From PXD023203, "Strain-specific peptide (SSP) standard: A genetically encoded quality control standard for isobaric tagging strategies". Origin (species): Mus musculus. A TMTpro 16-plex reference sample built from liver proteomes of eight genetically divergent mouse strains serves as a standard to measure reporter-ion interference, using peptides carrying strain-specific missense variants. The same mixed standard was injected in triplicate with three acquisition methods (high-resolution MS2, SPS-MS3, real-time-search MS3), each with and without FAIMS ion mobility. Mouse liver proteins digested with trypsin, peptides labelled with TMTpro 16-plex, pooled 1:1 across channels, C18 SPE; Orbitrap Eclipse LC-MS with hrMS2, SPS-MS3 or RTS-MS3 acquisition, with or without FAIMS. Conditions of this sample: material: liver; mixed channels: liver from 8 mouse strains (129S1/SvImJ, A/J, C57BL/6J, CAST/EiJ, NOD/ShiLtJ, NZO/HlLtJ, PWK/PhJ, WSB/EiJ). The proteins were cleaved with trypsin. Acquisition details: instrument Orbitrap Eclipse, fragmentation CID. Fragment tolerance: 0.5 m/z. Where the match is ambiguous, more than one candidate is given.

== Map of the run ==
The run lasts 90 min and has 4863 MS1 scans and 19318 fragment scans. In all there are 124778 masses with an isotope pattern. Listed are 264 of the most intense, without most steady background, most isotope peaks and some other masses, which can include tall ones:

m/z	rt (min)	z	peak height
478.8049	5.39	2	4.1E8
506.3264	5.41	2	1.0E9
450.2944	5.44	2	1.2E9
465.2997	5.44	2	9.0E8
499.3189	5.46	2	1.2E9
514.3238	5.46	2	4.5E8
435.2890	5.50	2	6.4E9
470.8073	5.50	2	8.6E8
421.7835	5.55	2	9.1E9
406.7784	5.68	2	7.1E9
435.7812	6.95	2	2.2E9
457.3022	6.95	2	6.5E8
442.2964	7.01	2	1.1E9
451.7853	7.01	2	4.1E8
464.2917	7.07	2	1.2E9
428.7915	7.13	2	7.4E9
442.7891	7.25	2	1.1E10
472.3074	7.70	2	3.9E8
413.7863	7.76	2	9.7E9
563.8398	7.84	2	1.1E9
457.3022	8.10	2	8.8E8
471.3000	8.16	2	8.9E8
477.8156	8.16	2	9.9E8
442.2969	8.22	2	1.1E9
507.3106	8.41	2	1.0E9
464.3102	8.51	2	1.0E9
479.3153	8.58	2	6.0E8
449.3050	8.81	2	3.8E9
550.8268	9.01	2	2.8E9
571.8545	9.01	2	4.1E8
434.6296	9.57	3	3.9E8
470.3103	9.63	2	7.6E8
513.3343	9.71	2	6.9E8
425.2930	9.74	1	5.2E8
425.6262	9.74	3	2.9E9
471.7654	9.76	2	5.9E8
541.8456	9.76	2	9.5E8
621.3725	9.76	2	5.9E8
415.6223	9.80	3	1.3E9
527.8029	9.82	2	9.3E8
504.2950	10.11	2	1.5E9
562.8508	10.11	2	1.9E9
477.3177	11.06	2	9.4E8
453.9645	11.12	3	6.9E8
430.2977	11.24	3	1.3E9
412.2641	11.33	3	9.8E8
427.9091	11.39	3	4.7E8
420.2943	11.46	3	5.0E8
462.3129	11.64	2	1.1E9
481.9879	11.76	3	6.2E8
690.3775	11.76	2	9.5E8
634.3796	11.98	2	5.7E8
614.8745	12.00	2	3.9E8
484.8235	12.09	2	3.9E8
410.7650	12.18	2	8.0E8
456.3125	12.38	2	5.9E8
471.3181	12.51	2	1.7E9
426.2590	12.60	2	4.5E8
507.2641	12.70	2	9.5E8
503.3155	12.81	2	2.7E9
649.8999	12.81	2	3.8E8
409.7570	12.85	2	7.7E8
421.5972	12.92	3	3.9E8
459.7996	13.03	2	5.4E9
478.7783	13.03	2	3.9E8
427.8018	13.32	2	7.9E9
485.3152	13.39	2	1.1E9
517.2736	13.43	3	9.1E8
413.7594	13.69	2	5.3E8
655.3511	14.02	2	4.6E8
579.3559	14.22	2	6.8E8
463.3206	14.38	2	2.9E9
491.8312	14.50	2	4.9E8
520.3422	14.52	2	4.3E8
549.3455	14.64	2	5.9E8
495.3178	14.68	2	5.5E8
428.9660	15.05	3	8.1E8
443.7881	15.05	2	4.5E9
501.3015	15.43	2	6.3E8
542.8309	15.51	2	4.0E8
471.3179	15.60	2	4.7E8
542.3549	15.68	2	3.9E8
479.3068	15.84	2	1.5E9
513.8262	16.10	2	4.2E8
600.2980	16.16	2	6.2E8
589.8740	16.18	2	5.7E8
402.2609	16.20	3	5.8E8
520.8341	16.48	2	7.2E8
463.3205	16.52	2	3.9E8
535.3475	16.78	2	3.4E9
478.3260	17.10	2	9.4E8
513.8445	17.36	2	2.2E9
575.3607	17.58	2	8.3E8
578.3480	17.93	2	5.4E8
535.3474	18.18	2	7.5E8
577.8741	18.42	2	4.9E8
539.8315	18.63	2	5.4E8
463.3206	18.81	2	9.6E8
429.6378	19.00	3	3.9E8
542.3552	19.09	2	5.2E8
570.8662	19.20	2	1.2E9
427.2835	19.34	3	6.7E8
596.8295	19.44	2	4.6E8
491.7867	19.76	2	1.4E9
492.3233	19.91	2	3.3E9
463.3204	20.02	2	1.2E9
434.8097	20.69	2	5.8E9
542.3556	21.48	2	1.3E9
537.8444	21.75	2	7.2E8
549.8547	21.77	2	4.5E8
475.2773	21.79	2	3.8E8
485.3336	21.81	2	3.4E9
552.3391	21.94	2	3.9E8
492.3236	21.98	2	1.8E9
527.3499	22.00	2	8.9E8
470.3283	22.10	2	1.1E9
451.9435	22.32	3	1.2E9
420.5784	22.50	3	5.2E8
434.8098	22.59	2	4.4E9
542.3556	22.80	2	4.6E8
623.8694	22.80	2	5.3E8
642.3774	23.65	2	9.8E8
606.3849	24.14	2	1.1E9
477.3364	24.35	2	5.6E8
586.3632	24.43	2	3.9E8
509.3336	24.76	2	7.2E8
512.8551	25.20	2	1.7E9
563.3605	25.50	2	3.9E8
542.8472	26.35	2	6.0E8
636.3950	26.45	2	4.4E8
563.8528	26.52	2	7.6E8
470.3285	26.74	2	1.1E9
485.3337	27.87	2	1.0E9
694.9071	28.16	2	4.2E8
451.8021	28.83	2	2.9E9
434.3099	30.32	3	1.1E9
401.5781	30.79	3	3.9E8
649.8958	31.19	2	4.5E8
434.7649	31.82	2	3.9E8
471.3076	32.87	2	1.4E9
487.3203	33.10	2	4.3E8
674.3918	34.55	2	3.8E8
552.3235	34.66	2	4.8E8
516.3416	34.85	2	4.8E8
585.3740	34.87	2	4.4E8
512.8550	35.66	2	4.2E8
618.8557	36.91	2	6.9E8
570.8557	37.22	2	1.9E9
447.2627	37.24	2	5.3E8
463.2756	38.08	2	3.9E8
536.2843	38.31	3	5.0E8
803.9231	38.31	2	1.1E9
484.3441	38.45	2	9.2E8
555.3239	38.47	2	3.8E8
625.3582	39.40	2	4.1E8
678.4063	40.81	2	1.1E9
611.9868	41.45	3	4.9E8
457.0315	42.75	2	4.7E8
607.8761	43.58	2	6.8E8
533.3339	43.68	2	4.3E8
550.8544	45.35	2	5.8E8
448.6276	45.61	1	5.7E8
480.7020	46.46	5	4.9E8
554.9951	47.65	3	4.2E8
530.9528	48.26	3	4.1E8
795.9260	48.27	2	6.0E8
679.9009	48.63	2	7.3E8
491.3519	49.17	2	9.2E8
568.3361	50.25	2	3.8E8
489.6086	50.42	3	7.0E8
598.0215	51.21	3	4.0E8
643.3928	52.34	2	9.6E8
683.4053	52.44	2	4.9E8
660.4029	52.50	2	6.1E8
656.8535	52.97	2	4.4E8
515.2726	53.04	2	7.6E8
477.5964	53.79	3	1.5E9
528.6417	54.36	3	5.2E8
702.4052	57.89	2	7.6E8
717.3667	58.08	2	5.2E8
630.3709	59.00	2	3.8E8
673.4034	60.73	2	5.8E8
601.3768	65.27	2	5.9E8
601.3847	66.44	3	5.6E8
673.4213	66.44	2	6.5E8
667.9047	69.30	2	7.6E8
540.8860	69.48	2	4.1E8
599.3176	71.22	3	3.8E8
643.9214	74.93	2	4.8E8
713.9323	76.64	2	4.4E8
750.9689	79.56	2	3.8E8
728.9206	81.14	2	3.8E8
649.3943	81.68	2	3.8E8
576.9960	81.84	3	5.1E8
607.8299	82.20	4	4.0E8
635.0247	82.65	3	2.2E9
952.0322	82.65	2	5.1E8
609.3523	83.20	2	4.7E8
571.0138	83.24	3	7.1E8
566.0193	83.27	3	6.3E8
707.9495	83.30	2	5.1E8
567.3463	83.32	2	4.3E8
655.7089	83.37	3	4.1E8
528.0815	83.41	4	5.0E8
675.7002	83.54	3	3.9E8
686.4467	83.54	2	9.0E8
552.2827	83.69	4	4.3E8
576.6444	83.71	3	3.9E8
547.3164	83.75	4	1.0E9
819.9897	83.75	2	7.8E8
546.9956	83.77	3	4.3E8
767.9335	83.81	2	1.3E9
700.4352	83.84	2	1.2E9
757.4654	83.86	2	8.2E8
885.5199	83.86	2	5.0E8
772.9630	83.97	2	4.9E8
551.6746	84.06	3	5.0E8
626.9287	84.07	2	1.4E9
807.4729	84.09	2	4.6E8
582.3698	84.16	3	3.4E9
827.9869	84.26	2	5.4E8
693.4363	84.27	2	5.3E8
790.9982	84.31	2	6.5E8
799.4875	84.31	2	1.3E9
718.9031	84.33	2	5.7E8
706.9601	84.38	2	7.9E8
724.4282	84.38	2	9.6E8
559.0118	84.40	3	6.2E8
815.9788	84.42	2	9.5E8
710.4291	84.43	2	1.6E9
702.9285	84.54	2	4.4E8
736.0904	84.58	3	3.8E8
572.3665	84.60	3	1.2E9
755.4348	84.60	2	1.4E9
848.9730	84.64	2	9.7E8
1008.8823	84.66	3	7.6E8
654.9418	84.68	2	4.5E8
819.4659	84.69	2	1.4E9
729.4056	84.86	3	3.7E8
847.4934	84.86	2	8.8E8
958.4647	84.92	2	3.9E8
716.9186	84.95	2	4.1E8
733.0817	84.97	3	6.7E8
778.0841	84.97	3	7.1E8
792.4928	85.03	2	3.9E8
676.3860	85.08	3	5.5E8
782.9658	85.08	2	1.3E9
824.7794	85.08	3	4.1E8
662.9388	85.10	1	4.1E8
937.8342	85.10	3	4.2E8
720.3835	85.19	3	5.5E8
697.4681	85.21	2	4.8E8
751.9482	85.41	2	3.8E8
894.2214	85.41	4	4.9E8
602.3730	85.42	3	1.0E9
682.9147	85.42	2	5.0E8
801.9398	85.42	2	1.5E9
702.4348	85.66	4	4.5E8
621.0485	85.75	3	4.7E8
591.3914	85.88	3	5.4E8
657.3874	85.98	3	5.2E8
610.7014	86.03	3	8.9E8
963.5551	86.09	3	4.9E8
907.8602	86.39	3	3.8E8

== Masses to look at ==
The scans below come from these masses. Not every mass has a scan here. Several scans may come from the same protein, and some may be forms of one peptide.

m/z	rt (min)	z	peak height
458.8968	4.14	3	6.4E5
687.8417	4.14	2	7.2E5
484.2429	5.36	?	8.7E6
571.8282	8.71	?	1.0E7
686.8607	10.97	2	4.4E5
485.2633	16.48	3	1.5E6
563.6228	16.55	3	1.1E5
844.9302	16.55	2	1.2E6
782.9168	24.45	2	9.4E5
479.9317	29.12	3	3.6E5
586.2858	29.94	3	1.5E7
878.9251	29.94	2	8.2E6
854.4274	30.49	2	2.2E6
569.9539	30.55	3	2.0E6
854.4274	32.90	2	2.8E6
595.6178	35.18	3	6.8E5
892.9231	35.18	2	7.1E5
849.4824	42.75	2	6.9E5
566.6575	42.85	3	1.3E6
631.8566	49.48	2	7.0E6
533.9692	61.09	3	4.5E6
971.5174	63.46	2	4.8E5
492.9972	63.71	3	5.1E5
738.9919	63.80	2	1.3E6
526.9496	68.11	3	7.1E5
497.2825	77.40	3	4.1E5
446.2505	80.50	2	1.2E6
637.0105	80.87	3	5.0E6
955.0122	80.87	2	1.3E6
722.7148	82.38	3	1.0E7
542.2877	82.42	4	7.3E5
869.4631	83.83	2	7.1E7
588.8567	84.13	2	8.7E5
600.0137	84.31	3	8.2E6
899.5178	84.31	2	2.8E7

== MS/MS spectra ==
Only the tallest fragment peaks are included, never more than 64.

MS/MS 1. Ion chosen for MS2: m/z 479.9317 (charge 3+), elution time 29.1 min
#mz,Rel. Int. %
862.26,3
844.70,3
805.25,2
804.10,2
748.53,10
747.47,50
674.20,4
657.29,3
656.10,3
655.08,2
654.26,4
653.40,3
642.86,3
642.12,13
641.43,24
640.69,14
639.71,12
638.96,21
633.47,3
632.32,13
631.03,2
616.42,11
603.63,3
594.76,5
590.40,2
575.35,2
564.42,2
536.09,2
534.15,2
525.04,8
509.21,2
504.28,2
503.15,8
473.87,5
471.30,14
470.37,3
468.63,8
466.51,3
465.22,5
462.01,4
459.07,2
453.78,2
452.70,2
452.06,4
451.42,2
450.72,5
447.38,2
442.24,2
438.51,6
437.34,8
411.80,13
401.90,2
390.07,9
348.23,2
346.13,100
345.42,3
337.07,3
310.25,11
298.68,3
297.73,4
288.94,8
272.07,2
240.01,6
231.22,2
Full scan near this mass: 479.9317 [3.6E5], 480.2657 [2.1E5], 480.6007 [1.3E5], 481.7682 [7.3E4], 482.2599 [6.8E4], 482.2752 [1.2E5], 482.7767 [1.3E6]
Interpreted peaks: 288.94 = y3 +GGR; 390.07 = y4 +T; 503.15 = y5 +I; 616.42 = y6 +L; 747.47 = y7 +M; 862.26 = y8 +D; 346.13 = b3(2+) +[TMTpro]-RDD; 411.80 = b4(2+) +M; 468.63 = b5(2+) +L; 525.04 = b6(2+) +I; 575.35 = b7(2+) +T; 632.32 = b9(2+) +GG; 674.20 = b3-NH3; 805.25 = b4-NH3; 504.28 = y5 isotope; 748.53 = y7 isotope
Call: [TMTpro]-RDDMLITGGR, probability 99%
Protein: Aldehyde oxidase 3 (Aox3, G3X982)

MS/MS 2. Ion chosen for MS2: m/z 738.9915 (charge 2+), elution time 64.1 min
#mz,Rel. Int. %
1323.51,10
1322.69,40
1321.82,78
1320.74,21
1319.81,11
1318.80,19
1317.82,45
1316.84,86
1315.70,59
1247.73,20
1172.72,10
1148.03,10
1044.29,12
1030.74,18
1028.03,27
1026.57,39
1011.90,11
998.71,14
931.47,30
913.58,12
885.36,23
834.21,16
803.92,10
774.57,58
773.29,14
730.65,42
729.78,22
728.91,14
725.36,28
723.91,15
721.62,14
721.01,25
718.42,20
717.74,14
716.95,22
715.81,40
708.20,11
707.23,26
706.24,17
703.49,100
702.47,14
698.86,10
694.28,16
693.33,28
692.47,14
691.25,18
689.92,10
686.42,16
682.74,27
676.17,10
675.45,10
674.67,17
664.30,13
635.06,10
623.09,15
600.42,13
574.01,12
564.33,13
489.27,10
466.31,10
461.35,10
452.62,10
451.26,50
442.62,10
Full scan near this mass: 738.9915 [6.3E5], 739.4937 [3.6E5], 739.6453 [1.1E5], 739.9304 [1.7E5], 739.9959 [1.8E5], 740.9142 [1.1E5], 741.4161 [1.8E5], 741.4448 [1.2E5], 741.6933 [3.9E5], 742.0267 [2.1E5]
Interpreted peaks: 451.26 = y1 +K[TMTpro]; 564.33 = y2 +I; 774.57 = y4 +PI; 461.35 = b1 +[TMTpro]-R; 703.49 = b3 +LE; 913.58 = b5 +PI; 1026.57 = b6 +I; 686.42 = b3-NH3
Call: [TMTpro]-RLEPIIK[TMTpro], probability 85%
Protein: Aldehyde oxidase 3 (Aox3, G3X982)

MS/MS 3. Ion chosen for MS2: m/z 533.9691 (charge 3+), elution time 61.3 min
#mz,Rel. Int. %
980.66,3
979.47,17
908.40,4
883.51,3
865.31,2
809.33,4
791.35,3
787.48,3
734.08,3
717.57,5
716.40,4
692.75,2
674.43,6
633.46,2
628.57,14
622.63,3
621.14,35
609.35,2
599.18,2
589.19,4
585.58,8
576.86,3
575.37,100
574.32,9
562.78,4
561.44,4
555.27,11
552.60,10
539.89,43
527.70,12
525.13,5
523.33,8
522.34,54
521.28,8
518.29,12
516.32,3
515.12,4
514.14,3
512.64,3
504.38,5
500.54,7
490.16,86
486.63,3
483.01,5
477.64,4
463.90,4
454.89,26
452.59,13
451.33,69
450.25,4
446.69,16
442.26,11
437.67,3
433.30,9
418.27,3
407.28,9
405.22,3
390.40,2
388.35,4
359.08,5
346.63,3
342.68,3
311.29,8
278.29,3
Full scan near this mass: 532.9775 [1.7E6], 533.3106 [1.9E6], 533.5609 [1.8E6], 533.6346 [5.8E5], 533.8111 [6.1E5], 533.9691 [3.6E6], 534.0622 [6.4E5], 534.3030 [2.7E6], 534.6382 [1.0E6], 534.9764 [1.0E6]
Interpreted peaks: 451.33 = y1 +K[TMTpro]; 522.34 = y2 +A; 621.14 = y3 +V; 809.33 = b4; 908.40 = b5 +V; 454.89 = b5(2+); 979.47 = b6 +A; 490.16 = b6(2+); 539.89 = b7(2+) +V; 575.37 = b8(2+) +A; 433.30 = y1-H2O; 504.38 = y2-H2O; 523.33 = y2 isotope; 980.66 = b6 isotope
Call: [TMTpro]-EEMDVAVAK[TMTpro], probability 98%
Protein: Bifunctional coenzyme A synthase (Coasy, Q9DBL7)

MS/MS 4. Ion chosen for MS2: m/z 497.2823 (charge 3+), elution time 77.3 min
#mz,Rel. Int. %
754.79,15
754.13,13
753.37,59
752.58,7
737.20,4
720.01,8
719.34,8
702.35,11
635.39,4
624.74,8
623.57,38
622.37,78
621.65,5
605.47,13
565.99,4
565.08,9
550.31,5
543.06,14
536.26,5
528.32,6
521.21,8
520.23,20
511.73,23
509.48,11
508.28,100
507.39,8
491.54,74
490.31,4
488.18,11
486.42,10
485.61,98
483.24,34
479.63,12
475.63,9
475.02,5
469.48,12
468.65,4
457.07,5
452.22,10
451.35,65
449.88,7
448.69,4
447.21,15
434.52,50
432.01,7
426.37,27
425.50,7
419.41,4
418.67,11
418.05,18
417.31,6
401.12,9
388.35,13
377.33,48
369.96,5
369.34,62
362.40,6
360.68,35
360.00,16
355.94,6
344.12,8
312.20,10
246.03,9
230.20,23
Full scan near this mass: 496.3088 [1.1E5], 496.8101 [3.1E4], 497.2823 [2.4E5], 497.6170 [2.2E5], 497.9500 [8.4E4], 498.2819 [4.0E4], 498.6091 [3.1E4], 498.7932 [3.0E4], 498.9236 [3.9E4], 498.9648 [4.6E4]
Interpreted peaks: 451.35 = y1 +K[TMTpro]; 508.28 = y2 +G; 369.34 = y4(2+) +NN[Deamidated]; 622.37 = b3 +[TMTpro]-IGF; 753.37 = b4 +M; 377.33 = b4(2+); 520.23 = b7(2+) +NN[Deamidated]G; 490.31 = y2-H2O; 447.21 = a2; 434.52 = b5(2+) or y5(2+); 452.22 = y1 isotope; 509.48 = y2 isotope; 623.57 = b3 isotope
Call: [TMTpro]-IGFMNN[Deamidated]GK[TMTpro], probability 98%
Protein: Aldehyde oxidase 3 (Aox3, G3X982)

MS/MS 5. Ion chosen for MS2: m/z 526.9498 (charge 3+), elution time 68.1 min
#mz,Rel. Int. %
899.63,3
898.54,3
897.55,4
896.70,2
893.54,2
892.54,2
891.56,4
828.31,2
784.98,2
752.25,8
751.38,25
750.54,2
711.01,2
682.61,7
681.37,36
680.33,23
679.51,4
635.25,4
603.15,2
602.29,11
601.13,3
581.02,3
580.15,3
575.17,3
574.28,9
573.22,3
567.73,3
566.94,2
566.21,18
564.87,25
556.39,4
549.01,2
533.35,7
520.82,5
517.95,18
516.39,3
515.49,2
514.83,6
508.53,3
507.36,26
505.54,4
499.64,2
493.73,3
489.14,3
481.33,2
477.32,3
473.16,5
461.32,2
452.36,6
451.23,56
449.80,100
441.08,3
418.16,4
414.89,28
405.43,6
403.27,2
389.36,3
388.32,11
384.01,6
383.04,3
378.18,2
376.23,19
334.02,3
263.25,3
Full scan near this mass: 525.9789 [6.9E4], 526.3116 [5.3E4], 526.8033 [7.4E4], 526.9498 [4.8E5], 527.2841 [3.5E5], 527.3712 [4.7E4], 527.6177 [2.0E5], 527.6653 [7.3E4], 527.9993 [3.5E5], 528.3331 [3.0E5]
Interpreted peaks: 451.23 = y1 +K[TMTpro]; 566.21 = y2 +D; 681.37 = y3 +D; 828.31 = y4 +M[Oxidation]; 414.89 = y4(2+); 533.35 = b2 +[TMTpro]-DI; 680.33 = b3 +F; 751.38 = b4 +A; 376.23 = b4(2+); 449.80 = b5(2+) +M[Oxidation]; 507.36 = b6(2+) +D; 564.87 = b7(2+) +D; 452.36 = y1 isotope; 752.25 = b4 isotope
Call: [TMTpro]-DIFAM[Oxidation]DDK[TMTpro], probability 99%
Protein: Succinate--CoA ligase [GDP-forming] subunit beta, mitochondrial (Suclg2, Q9Z2I8)

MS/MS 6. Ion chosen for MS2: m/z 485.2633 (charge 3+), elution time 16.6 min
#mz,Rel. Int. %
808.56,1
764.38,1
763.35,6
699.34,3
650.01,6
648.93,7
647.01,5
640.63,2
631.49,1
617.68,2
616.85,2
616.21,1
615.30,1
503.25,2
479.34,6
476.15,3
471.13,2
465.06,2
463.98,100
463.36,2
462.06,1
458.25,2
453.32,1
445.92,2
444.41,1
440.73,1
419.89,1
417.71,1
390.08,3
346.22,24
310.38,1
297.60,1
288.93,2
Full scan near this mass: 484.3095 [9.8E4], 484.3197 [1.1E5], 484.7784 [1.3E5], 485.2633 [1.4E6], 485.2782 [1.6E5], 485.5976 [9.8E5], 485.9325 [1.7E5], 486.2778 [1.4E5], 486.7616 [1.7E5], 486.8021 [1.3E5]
Against scan 1, the neutral mass is about 15.99 Da heavier. The peaks in common include that scan's b3(2+) and y4. Shifted by that mass, divided by the ion's charge: that scan's b5(2+) to 476.15, b9(2+) to 640.63, y7 to 763.35.
Interpreted peaks: 390.08 = y4; 763.35 = y7 +M[Oxidation]LI; 346.22 = b3(2+) +[TMTpro]-RDD; 476.15 = b5(2+) +M[Oxidation]L; 640.63 = b9(2+); 479.34 = prec-H2O(3+); 764.38 = y7 isotope
Call: [TMTpro]-RDDM[Oxidation]LITGGR, probability 99%
Protein: Aldehyde oxidase 3 (Aox3, G3X982)

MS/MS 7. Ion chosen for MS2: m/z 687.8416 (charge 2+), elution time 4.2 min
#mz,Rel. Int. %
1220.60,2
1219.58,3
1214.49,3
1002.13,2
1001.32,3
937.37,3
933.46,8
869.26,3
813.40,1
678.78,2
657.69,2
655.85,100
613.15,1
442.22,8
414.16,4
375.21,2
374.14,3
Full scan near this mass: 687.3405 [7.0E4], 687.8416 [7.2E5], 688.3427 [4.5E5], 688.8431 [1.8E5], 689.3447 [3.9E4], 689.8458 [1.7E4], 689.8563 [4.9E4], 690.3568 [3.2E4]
Interpreted peaks: 374.14 = y3 +QAR; 933.46 = y8; 442.22 = b1 +[TMTpro]-H; 1001.32 = b6; 414.16 = a1; 1002.13 = b6 isotope
Call: [TMTpro]-HPEM[Oxidation]ADQAR, probability 90%
Protein: Cytochrome P450 2D10 (Cyp2d10, P24456) (or a close relative)

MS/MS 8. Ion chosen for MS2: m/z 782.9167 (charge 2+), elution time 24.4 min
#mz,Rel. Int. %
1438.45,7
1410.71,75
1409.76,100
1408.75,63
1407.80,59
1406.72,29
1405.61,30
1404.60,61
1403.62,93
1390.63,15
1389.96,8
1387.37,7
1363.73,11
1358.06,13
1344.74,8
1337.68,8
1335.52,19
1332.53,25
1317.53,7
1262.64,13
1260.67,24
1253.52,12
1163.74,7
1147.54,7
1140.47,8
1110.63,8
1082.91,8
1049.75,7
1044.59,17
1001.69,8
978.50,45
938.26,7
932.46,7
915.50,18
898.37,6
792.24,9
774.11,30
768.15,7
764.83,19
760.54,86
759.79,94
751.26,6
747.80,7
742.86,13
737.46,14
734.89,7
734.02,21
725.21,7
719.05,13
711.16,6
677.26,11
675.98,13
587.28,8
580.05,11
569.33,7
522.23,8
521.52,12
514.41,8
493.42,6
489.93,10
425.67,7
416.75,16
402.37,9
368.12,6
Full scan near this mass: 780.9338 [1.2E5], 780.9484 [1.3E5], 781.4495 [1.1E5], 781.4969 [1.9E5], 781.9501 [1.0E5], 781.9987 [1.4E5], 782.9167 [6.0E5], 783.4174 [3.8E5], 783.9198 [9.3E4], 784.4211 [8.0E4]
Interpreted peaks: 402.37 = y3 +VQR; 587.28 = y5 +AN; 915.50 = y8 +SLQ; 1044.59 = y9 +E; 737.46 = b4; 978.50 = b6 +LQ; 1163.74 = b8 +AN; 1262.64 = b9 +V; 1390.63 = b10 +Q; 569.33 = y5-H2O; 898.37 = y8-NH3; 493.42 = a2; 774.11 = prec-H2O(2+)
Call: [TMTpro]-S[Formyl]TESLQANVQR, probability 20%; or [TMTpro]-ST[Formyl]ESLQANVQR, probability 15%
The peaks do not settle the modification site.
Protein: Large ribosomal subunit protein eL13 (Rpl13, P47963), if the peptide is right

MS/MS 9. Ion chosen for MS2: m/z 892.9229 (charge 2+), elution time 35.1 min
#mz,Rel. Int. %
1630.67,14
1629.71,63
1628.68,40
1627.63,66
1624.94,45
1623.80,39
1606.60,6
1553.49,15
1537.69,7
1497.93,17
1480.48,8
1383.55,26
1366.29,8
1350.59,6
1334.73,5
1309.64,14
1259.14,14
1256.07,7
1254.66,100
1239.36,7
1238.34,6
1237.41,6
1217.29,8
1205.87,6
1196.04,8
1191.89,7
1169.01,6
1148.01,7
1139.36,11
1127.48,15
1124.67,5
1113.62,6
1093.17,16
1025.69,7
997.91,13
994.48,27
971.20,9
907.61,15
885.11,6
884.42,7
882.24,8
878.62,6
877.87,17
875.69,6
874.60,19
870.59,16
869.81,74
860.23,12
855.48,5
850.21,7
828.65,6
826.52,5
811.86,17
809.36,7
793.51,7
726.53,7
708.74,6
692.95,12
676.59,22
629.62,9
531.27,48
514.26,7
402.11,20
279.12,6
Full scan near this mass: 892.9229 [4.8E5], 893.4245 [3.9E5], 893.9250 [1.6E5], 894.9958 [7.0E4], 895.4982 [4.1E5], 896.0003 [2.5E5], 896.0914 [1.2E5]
Interpreted peaks: 402.11 = y3 +NLR; 531.27 = y4 +E; 907.61 = y7 +FND; 994.48 = y8 +S; 1309.64 = y11 +AES[Formyl]; 676.59 = b4; 1025.69 = b7 +S[Formyl]SF; 1139.36 = b8 +N; 1254.66 = b9 +D; 1383.55 = b10 +E; 1497.93 = b11 +N; 514.26 = y4-NH3
Call: [TMTpro]-GNAES[Formyl]SFNDENLR, probability 85%; or [TMTpro]-GNAESS[Formyl]FNDENLR, probability 5%
The peaks do not settle the modification site.
Protein: Cytochrome P450 2D10 (Cyp2d10, P24456)

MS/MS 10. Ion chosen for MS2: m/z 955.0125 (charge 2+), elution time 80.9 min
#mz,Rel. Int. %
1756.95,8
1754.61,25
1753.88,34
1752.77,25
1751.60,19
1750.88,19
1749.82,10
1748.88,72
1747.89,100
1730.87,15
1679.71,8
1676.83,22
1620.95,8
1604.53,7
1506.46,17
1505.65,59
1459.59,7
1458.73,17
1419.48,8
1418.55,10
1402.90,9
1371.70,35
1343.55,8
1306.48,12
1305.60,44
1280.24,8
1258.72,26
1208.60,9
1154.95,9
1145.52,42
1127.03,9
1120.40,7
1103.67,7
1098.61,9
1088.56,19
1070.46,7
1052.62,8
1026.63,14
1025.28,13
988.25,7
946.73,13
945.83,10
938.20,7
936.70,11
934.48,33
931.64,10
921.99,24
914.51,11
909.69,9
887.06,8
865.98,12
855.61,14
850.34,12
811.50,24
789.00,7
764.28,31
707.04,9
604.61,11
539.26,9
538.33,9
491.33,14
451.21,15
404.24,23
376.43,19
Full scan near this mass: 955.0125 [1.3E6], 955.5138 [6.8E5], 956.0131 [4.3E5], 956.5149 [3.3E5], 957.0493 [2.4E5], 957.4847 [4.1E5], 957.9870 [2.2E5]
Interpreted peaks: 451.21 = y1 +K[TMTpro]; 538.33 = y2 +S; 811.50 = y4 +C[Carbamidomethyl]I; 1088.56 = y7 +GGY; 1145.52 = y8 +G; 1305.60 = y9 +C[Carbamidomethyl]; 1418.55 = y10 +L; 1505.65 = y11 +S; 404.24 = b1 +[TMTpro]-V; 491.33 = b2 +S; 764.28 = b4 +LC[Carbamidomethyl]; 1098.61 = b8; 1371.70 = b10 +C[Carbamidomethyl]I; 1458.73 = b11 +S; 945.83 = prec-H2O(2+); 1306.48 = y9 isotope; 1419.48 = y10 isotope; 1459.59 = b11 isotope; 1506.46 = y11 isotope
Call: [TMTpro]-VSLC[Carbamidomethyl]GGGYC[Carbamidomethyl]ISK[TMTpro], probability 99%
Protein: Retinol dehydrogenase 7 (Rdh7, O88451)

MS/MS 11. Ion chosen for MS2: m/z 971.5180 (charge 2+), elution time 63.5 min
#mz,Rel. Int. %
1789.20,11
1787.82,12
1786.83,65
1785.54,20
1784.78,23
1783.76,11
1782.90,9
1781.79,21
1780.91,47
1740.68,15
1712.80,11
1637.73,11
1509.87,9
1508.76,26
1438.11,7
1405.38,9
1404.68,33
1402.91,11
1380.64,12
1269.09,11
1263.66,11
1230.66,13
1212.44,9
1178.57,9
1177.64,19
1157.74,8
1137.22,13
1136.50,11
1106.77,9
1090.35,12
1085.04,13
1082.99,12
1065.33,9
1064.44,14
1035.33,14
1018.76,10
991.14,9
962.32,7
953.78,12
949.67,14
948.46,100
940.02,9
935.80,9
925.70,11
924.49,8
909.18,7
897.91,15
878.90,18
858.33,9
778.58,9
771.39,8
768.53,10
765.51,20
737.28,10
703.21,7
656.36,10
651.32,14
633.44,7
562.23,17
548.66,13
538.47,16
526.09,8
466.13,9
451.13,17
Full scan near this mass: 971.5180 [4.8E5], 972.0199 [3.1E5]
Interpreted peaks: 451.13 = y1 +K[TMTpro]; 538.47 = y2 +S; 651.32 = y3 +L; 765.51 = y4 +N; 1136.50 = y7 +EEI; 1380.64 = y9 +S[Formyl]E; 1508.76 = y11 +GA; 562.23 = b3 +[TMTpro]-EGA; 1064.44 = b7; 1177.64 = b8 +I; 1404.68 = b10 +NL; 962.32 = prec-H2O(2+); 1065.33 = b7 isotope; 1178.57 = b8 isotope; 1509.87 = y11 isotope
Call: [TMTpro]-EGAS[Formyl]EEEINLSK[TMTpro], probability 75%
Protein: Carboxylesterase 1F (Ces1f, Q91WU0) (or a close relative), if the peptide is right

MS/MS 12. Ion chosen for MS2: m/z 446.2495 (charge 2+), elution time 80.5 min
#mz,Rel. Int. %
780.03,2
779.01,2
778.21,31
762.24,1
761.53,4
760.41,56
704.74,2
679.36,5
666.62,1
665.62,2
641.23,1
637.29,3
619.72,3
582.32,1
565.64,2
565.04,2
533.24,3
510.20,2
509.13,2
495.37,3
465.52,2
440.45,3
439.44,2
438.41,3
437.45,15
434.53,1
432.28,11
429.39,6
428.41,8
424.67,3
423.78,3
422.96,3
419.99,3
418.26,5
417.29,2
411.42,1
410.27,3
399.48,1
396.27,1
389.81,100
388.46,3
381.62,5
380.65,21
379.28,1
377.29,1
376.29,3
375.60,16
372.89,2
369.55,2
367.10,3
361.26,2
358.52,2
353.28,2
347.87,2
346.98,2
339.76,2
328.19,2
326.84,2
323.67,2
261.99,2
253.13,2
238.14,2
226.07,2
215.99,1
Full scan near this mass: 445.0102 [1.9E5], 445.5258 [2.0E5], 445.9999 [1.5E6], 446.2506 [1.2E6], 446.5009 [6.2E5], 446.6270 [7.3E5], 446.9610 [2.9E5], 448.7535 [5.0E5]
Interpreted peaks: no ion series assigned
Call: not identified

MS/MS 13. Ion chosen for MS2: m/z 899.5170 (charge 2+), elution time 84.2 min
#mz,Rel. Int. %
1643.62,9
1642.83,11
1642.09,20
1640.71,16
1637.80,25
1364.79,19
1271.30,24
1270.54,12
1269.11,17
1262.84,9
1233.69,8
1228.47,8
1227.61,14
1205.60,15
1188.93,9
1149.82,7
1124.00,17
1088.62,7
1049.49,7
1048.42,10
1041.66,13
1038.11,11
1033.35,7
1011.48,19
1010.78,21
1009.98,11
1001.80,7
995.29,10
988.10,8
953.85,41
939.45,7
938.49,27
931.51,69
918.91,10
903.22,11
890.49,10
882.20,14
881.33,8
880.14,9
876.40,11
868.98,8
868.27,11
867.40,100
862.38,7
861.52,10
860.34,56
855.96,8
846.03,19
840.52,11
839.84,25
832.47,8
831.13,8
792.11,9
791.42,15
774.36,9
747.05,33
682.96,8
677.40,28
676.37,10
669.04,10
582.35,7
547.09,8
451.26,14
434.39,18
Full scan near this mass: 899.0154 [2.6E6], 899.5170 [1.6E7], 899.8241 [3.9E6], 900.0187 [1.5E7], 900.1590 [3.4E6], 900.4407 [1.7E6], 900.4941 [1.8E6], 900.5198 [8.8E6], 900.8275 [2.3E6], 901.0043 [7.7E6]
Interpreted peaks: 451.26 = y1 +K[TMTpro]; 582.35 = y2 +M; 867.40 = y5 +PST; 938.49 = y6 +A; 1364.79 = y10; 682.96 = y10(2+); 547.09 = b2 +[TMTpro]-EI; 676.37 = b3 +T[Formyl]; 747.05 = b4 +A; 860.34 = b5 +L; 931.51 = b6 +A; 1233.69 = y9-H2O; 890.49 = prec-H2O(2+); 861.52 = b5 isotope; 868.27 = y5 isotope; 939.45 = y6 isotope
Call: [TMTpro]-EIT[Formyl]ALAPSTMK[TMTpro], probability 90%
Protein: Actin, cytoplasmic 2 (Actg1, P63260) (or a close relative)

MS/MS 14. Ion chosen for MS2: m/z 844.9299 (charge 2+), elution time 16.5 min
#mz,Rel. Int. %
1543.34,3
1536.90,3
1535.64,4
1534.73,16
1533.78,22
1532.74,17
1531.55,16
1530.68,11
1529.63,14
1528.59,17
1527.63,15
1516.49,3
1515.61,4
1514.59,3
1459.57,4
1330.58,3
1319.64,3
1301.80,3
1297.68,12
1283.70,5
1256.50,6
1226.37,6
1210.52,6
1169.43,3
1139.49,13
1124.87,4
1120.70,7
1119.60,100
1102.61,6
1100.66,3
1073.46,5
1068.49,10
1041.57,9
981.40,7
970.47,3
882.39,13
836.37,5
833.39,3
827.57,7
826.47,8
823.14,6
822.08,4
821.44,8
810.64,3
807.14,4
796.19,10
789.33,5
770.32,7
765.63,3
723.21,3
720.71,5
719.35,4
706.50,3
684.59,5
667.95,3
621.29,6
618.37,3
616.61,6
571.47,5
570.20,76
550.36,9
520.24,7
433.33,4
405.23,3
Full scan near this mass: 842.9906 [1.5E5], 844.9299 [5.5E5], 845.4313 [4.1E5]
Interpreted peaks: 520.24 = y6; 719.35 = y9 +AGA; 882.39 = y10 +Y; 981.40 = y11 +V; 1068.49 = y12 +S; 1139.49 = y13 +A; 570.20 = y13(2+); 1210.52 = y14 +A; 1297.68 = y15 +S; 550.36 = b3 +[TMTpro]-SSA; 621.29 = b4 +A; 970.47 = b7 +SVY; 1041.57 = b8 +A; 1283.70 = b12; 1514.59 = b15 +SGS; 789.33 = b6-H2O
Call: [TMTpro]-SSAASVYAGAGGSGSR, probability 99%
Protein: Keratin, type I cytoskeletal 18 (Krt18, P05784) (or a close relative)

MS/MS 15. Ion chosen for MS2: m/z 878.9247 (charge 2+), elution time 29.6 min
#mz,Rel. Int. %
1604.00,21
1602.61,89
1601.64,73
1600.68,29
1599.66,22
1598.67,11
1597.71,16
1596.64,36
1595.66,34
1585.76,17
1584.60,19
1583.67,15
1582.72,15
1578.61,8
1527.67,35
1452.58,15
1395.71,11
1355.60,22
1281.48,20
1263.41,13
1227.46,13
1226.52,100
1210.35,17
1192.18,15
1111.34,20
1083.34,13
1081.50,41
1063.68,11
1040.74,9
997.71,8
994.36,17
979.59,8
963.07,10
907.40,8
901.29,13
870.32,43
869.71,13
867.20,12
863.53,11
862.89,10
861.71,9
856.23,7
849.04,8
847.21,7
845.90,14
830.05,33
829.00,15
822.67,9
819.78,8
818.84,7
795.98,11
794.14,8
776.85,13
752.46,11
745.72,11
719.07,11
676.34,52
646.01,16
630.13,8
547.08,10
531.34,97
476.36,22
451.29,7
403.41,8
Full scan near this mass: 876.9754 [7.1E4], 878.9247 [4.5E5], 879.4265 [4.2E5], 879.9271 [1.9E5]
Against scan 9, this peptide measures about 28.00 Da lighter. The peaks in common include that scan's b4, y4, y7 and y8. Moved by the same mass: scan 9's b7 to 997.71, b8 to 1111.34, b9 to 1226.52, b10 to 1355.60, y11 to 1281.48.
Interpreted peaks: 531.34 = y4; 907.40 = y7 +FND; 994.36 = y8 +S; 1081.50 = y9 +S; 1210.35 = y10 +E; 1281.48 = y11 +A; 1395.71 = y12 +N; 476.36 = b2 +[TMTpro]-GN; 547.08 = b3 +A; 676.34 = b4 +E; 997.71 = b7 +SSF; 1111.34 = b8 +N; 1226.52 = b9 +D; 1355.60 = b10 +E; 1582.72 = b12 +NL; 979.59 = b7-H2O; 1452.58 = b11-NH3; 870.32 = prec-H2O(2+); 1227.46 = b9 isotope; 1583.67 = b12 isotope
Call: [TMTpro]-GNAESSFNDENLR, probability 99%
Protein: Cytochrome P450 2D10 (Cyp2d10, P24456)

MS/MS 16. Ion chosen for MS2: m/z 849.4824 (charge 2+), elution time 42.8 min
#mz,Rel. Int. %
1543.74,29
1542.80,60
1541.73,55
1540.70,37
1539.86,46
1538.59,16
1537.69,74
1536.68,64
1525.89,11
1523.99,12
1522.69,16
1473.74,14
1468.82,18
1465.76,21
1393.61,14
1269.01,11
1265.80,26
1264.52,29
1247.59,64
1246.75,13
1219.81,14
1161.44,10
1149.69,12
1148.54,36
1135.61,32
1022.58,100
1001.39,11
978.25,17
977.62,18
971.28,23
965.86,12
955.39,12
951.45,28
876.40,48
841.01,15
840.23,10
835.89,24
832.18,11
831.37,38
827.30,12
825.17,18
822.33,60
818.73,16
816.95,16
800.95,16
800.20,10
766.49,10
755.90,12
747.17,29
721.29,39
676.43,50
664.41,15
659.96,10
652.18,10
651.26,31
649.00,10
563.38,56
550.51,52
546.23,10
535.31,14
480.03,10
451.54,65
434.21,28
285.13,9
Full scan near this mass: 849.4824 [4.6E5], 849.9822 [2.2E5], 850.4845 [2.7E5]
Interpreted peaks: 451.54 = y1 +K[TMTpro]; 550.51 = y2 +V; 664.41 = y3 +N; 721.29 = y4 +G; 822.33 = y5 +T; 951.45 = y6 +E; 1022.58 = y7 +A; 1135.61 = y8 +I; 1264.52 = y9 +E; 434.21 = b1 +[TMTpro]-E; 563.38 = b2 +E; 676.43 = b3 +I; 747.17 = b4 +A; 876.40 = b5 +E; 977.62 = b6 +T; 1148.54 = b8 +GN; 1247.59 = b9 +V; 535.31 = a2; 1149.69 = b8 isotope
Call: [TMTpro]-EEIAETGNVK[TMTpro], probability 99%
Protein: ATP-binding cassette sub-family C member 3 (Abcc3, B2RX12)

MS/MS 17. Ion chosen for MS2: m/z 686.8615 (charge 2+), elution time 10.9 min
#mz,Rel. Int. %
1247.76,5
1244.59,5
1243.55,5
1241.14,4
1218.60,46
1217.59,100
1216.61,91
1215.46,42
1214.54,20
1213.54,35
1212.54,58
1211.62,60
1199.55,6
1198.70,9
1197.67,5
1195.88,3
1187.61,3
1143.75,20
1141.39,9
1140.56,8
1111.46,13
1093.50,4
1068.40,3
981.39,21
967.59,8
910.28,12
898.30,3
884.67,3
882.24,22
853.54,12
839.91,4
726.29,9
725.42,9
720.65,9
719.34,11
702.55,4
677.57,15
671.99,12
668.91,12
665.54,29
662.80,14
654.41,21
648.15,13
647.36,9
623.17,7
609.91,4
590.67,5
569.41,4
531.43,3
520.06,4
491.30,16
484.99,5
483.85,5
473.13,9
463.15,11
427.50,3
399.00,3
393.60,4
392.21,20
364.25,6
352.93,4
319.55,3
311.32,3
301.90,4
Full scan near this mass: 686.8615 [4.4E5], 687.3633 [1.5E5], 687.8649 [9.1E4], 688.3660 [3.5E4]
Compared with scan 14, the neutral mass is about 316.14 Da lighter. Shared peaks include scan 14's y6, y9, y10 and y11. Moved by the same mass: that scan's b7 to 654.41 (b3 here), b8 to 725.42 (b4 here), b12 to 967.59 (b8 here), b15 to 1198.70 (b11 here).
Interpreted peaks: 463.15 = y5; 520.06 = y6 +G; 648.15 = y8 +GA; 719.34 = y9 +A; 882.24 = y10 +Y; 981.39 = y11 +V; 392.21 = b1 +[TMTpro]-S; 491.30 = b2 +V; 654.41 = b3 +Y; 725.42 = b4 +A; 853.54 = b6 +GA; 910.28 = b7 +G; 967.59 = b8 +G; 1111.46 = b10 +SG; 1198.70 = b11 +S; 473.13 = b2-H2O; 1093.50 = b10-H2O; 364.25 = a1; 677.57 = prec-H2O(2+); 1199.55 = b11 isotope
Call: [TMTpro]-SVYAGAGGSGSR, probability 99%
Protein: Keratin, type I cytoskeletal 18 (Krt18, P05784) (or a close relative)

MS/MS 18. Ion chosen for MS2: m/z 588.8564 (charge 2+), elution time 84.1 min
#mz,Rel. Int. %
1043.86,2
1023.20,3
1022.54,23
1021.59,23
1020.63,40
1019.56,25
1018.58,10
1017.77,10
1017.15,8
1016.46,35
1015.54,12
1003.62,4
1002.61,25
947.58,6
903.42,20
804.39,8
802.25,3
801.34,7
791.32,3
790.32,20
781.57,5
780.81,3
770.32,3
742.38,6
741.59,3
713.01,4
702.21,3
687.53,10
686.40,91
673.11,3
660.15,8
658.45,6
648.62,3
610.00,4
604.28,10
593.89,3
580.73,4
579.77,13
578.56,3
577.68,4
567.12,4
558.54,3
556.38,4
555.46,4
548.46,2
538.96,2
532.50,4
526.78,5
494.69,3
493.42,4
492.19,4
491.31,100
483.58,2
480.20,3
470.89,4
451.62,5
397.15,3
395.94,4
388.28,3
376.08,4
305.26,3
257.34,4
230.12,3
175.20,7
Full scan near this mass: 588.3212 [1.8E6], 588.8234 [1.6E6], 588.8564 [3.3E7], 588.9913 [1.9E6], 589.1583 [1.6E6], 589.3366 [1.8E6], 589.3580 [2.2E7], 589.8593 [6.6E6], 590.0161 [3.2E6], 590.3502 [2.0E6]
Interpreted peaks: 175.20 = y1 +R; 686.40 = y5; 801.34 = y6 +D; 376.08 = b1 +[TMTpro]-A; 491.31 = b2 +D; 604.28 = b3 +I; 790.32 = b4 +W; 903.42 = b5 +L; 1002.61 = b6 +V; 579.77 = prec-H2O(2+); 492.19 = b2 isotope; 687.53 = y5 isotope; 791.32 = b4 isotope; 802.25 = y6 isotope; 1003.62 = b6 isotope
Call: [TMTpro]-ADIWLVR, probability 98%
Protein: UDP-glucuronosyltransferase (Ugt2b1, Q8R084)

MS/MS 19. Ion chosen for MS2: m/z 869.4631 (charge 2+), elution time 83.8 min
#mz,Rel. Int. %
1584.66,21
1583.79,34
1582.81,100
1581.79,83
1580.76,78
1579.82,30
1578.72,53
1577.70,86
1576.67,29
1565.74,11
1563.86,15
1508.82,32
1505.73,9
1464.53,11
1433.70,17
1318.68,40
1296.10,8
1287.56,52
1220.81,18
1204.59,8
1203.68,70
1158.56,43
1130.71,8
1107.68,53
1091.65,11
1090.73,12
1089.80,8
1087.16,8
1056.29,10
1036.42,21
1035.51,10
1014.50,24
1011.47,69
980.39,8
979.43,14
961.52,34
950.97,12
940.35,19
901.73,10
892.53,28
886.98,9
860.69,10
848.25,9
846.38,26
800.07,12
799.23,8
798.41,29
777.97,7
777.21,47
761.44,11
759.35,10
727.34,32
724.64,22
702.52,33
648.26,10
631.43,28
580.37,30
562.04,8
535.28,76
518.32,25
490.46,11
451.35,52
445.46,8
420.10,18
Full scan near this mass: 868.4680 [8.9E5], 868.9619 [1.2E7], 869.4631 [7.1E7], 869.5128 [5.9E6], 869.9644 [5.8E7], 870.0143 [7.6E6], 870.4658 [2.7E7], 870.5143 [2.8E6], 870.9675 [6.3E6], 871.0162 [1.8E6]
Interpreted peaks: 451.35 = y1 +K[TMTpro]; 580.37 = y2 +E; 727.34 = y3 +F; 798.41 = y4 +A; 961.52 = y5 +Y; 1203.68 = y7 +LE; 1318.68 = y8 +D; 420.10 = b1 +[TMTpro]-D; 535.28 = b2 +D; 648.26 = b3 +L; 940.35 = b5 +EY; 1011.47 = b6 +A; 1158.56 = b7 +F; 1287.56 = b8 +E; 759.35 = b4-H2O; 1130.71 = a7; 860.69 = prec-H2O(2+); 799.23 = y4 isotope; 1204.59 = y7 isotope
Call: [TMTpro]-DDLEYAFEK[TMTpro], probability 99%
Protein: UDP-glucuronosyltransferase (Ugt2b1, Q8R084)

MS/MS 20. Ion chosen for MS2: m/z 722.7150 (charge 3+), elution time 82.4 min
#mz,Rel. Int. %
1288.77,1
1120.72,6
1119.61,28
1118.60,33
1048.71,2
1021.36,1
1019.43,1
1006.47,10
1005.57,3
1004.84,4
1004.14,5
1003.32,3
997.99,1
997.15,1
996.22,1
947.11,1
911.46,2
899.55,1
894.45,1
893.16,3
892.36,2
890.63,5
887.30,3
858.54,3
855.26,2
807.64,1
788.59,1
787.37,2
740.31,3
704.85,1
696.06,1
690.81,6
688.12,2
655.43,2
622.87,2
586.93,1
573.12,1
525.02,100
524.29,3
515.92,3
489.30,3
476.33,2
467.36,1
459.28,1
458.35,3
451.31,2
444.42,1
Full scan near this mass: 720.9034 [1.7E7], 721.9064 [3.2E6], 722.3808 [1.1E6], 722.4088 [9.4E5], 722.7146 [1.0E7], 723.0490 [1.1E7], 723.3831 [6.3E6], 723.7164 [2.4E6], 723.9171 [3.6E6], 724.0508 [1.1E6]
Interpreted peaks: 458.35 = y4; 858.54 = y8; 1118.60 = y10 +PY; 1048.71 = b7; 525.02 = b7(2+); 890.63 = b14(2+); 1119.61 = y10 isotope
Call: [TMTpro]-RPSANCDPYAVTEAIVR, probability 99%
Protein: Glutamine synthetase (Glul, P15105)

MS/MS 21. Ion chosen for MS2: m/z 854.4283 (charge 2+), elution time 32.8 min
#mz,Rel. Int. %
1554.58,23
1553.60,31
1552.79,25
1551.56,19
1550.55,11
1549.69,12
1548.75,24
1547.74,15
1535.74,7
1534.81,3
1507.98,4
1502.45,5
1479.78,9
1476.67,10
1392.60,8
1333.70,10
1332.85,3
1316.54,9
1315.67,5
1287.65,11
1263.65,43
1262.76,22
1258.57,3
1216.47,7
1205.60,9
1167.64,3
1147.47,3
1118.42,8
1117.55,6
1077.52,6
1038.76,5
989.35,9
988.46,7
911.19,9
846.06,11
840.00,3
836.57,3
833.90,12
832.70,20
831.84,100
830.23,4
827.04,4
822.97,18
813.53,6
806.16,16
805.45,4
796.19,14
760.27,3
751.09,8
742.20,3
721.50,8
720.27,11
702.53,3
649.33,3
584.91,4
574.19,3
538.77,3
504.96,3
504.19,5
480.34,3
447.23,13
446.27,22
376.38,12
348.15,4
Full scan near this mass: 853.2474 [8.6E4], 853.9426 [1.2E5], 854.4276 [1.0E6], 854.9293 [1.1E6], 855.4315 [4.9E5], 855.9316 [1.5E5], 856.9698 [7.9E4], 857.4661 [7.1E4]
Interpreted peaks: 446.27 = y4; 760.27 = y8; 1117.55 = y11 +ELS[Formyl]; 1332.85 = y13 +QS; 376.38 = b1 +[TMTpro]-A; 720.27 = b4 +QSE; 1262.76 = b10; 1315.67 = y13-NH3; 702.53 = b4-H2O; 805.45 = a5
Call: [TMTpro]-AQSELS[Formyl]GAADEAAR, probability 40%
Protein: ATP synthase F(1) complex subunit delta, mitochondrial (Atp5f1d, Q9D3D9), if the peptide is right

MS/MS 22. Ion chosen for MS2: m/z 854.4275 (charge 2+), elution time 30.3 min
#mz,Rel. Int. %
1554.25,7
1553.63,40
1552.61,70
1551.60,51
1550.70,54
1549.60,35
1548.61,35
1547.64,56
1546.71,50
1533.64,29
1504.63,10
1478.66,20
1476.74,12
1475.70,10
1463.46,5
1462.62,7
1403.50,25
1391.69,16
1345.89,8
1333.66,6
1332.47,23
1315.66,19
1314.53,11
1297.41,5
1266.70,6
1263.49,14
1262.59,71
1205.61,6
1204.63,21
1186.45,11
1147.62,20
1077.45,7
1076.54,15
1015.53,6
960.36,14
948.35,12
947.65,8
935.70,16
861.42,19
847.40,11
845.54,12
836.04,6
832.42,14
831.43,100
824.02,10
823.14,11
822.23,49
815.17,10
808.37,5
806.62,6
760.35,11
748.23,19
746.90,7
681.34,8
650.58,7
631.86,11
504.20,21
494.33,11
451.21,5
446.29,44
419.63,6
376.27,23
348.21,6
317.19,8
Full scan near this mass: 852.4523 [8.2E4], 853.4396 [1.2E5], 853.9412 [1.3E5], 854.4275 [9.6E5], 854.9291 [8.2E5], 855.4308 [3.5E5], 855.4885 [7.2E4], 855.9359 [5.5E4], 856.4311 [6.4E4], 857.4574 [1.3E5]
Interpreted peaks: 317.19 = y3 +AAR; 446.29 = y4 +E; 760.35 = y8; 847.40 = y9 +S; 960.36 = y10 +L; 1204.63 = y12 +S[Formyl]E; 1332.47 = y13 +Q; 376.27 = b1 +[TMTpro]-A; 504.20 = b2 +Q; 748.23 = b4 +S[Formyl]E; 861.42 = b5 +L; 948.35 = b6 +S; 1076.54 = b8 +GA; 1147.62 = b9 +A; 1262.59 = b10 +D; 1391.69 = b11 +E; 1462.62 = b12 +A; 1533.64 = b13 +A; 1186.45 = y12-H2O; 1314.53 = y13-H2O; 348.21 = a1; 845.54 = prec-H2O(2+); 1077.45 = b8 isotope; 1205.61 = y12 isotope; 1263.49 = b10 isotope; 1333.66 = y13 isotope; 1463.46 = b12 isotope
Call: [TMTpro]-AQS[Formyl]ELSGAADEAAR, probability 85%
Protein: ATP synthase F(1) complex subunit delta, mitochondrial (Atp5f1d, Q9D3D9)

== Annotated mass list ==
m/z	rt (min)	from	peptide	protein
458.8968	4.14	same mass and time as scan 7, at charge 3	[TMTpro]-HPEM[Oxidation]ADQAR	Cyp2d10 (or a close relative)
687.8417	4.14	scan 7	[TMTpro]-HPEM[Oxidation]ADQAR	Cyp2d10 (or a close relative)
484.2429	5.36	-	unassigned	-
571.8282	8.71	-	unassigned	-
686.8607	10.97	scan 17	[TMTpro]-SVYAGAGGSGSR	Krt18 (or a close relative)
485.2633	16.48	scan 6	[TMTpro]-RDDM[Oxidation]LITGGR	Aox3
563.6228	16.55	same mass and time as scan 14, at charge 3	[TMTpro]-SSAASVYAGAGGSGSR	Krt18 (or a close relative)
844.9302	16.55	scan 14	[TMTpro]-SSAASVYAGAGGSGSR	Krt18 (or a close relative)
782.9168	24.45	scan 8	[TMTpro]-S[Formyl]TESLQANVQR (only a guess)	Rpl13, if the peptide is right
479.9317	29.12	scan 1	[TMTpro]-RDDMLITGGR	Aox3
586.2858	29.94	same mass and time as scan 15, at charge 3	[TMTpro]-GNAESSFNDENLR	Cyp2d10
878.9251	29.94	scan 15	[TMTpro]-GNAESSFNDENLR	Cyp2d10
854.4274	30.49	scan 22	[TMTpro]-AQS[Formyl]ELSGAADEAAR	Atp5f1d
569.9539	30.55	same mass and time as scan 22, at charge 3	[TMTpro]-AQS[Formyl]ELSGAADEAAR	Atp5f1d
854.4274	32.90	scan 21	[TMTpro]-AQSELS[Formyl]GAADEAAR (only a guess)	Atp5f1d, if the peptide is right
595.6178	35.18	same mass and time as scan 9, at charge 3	[TMTpro]-GNAES[Formyl]SFNDENLR (site uncertain)	Cyp2d10
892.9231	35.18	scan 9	[TMTpro]-GNAES[Formyl]SFNDENLR (site uncertain)	Cyp2d10
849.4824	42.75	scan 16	[TMTpro]-EEIAETGNVK[TMTpro]	Abcc3
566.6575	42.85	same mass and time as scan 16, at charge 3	[TMTpro]-EEIAETGNVK[TMTpro]	Abcc3
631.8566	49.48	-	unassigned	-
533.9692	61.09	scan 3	[TMTpro]-EEMDVAVAK[TMTpro]	Coasy
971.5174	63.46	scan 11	[TMTpro]-EGAS[Formyl]EEEINLSK[TMTpro] (uncertain)	Ces1f (or a close relative), if the peptide is right
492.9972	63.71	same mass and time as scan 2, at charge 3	[TMTpro]-RLEPIIK[TMTpro]	Aox3
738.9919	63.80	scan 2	[TMTpro]-RLEPIIK[TMTpro]	Aox3
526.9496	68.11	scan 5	[TMTpro]-DIFAM[Oxidation]DDK[TMTpro]	Suclg2
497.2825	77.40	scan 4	[TMTpro]-IGFMNN[Deamidated]GK[TMTpro]	Aox3
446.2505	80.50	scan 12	unassigned	-
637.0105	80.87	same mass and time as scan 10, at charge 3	[TMTpro]-VSLC[Carbamidomethyl]GGGYC[Carbamidomethyl]ISK[TMTpro]	Rdh7
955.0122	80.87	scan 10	[TMTpro]-VSLC[Carbamidomethyl]GGGYC[Carbamidomethyl]ISK[TMTpro]	Rdh7
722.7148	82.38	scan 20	[TMTpro]-RPSANCDPYAVTEAIVR	Glul
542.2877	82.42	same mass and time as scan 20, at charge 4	[TMTpro]-RPSANCDPYAVTEAIVR	Glul
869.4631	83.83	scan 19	[TMTpro]-DDLEYAFEK[TMTpro]	Ugt2b1
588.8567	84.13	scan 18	[TMTpro]-ADIWLVR	Ugt2b1
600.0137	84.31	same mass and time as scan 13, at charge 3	[TMTpro]-EIT[Formyl]ALAPSTMK[TMTpro]	Actg1 (or a close relative)
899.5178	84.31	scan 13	[TMTpro]-EIT[Formyl]ALAPSTMK[TMTpro]	Actg1 (or a close relative)

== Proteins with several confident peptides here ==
- Scans 1, 2, 4 and 6: 3 peptides of Aldehyde oxidase 3 (Aox3, G3X982). These scans cover residues 835-844, 853-860 and 1105-1111 of its 1335 residues.
- Scans 7, 9 and 15: 2 peptides of Cytochrome P450 2D10 (Cyp2d10, P24456). These scans cover residues 287-299 and 347-355 of its 504 residues. 1 of the peptides could also come from a close relative.
- Scans 14 and 17: 2 peptides of Keratin, type I cytoskeletal 18 (Krt18, P05784). These scans cover residues 31-46 of its 423 residues.
- Scans 18 and 19: 2 peptides of UDP-glucuronosyltransferase (Ugt2b1, Q8R084). These scans cover residues 84-92 and 254-260 of its 529 residues.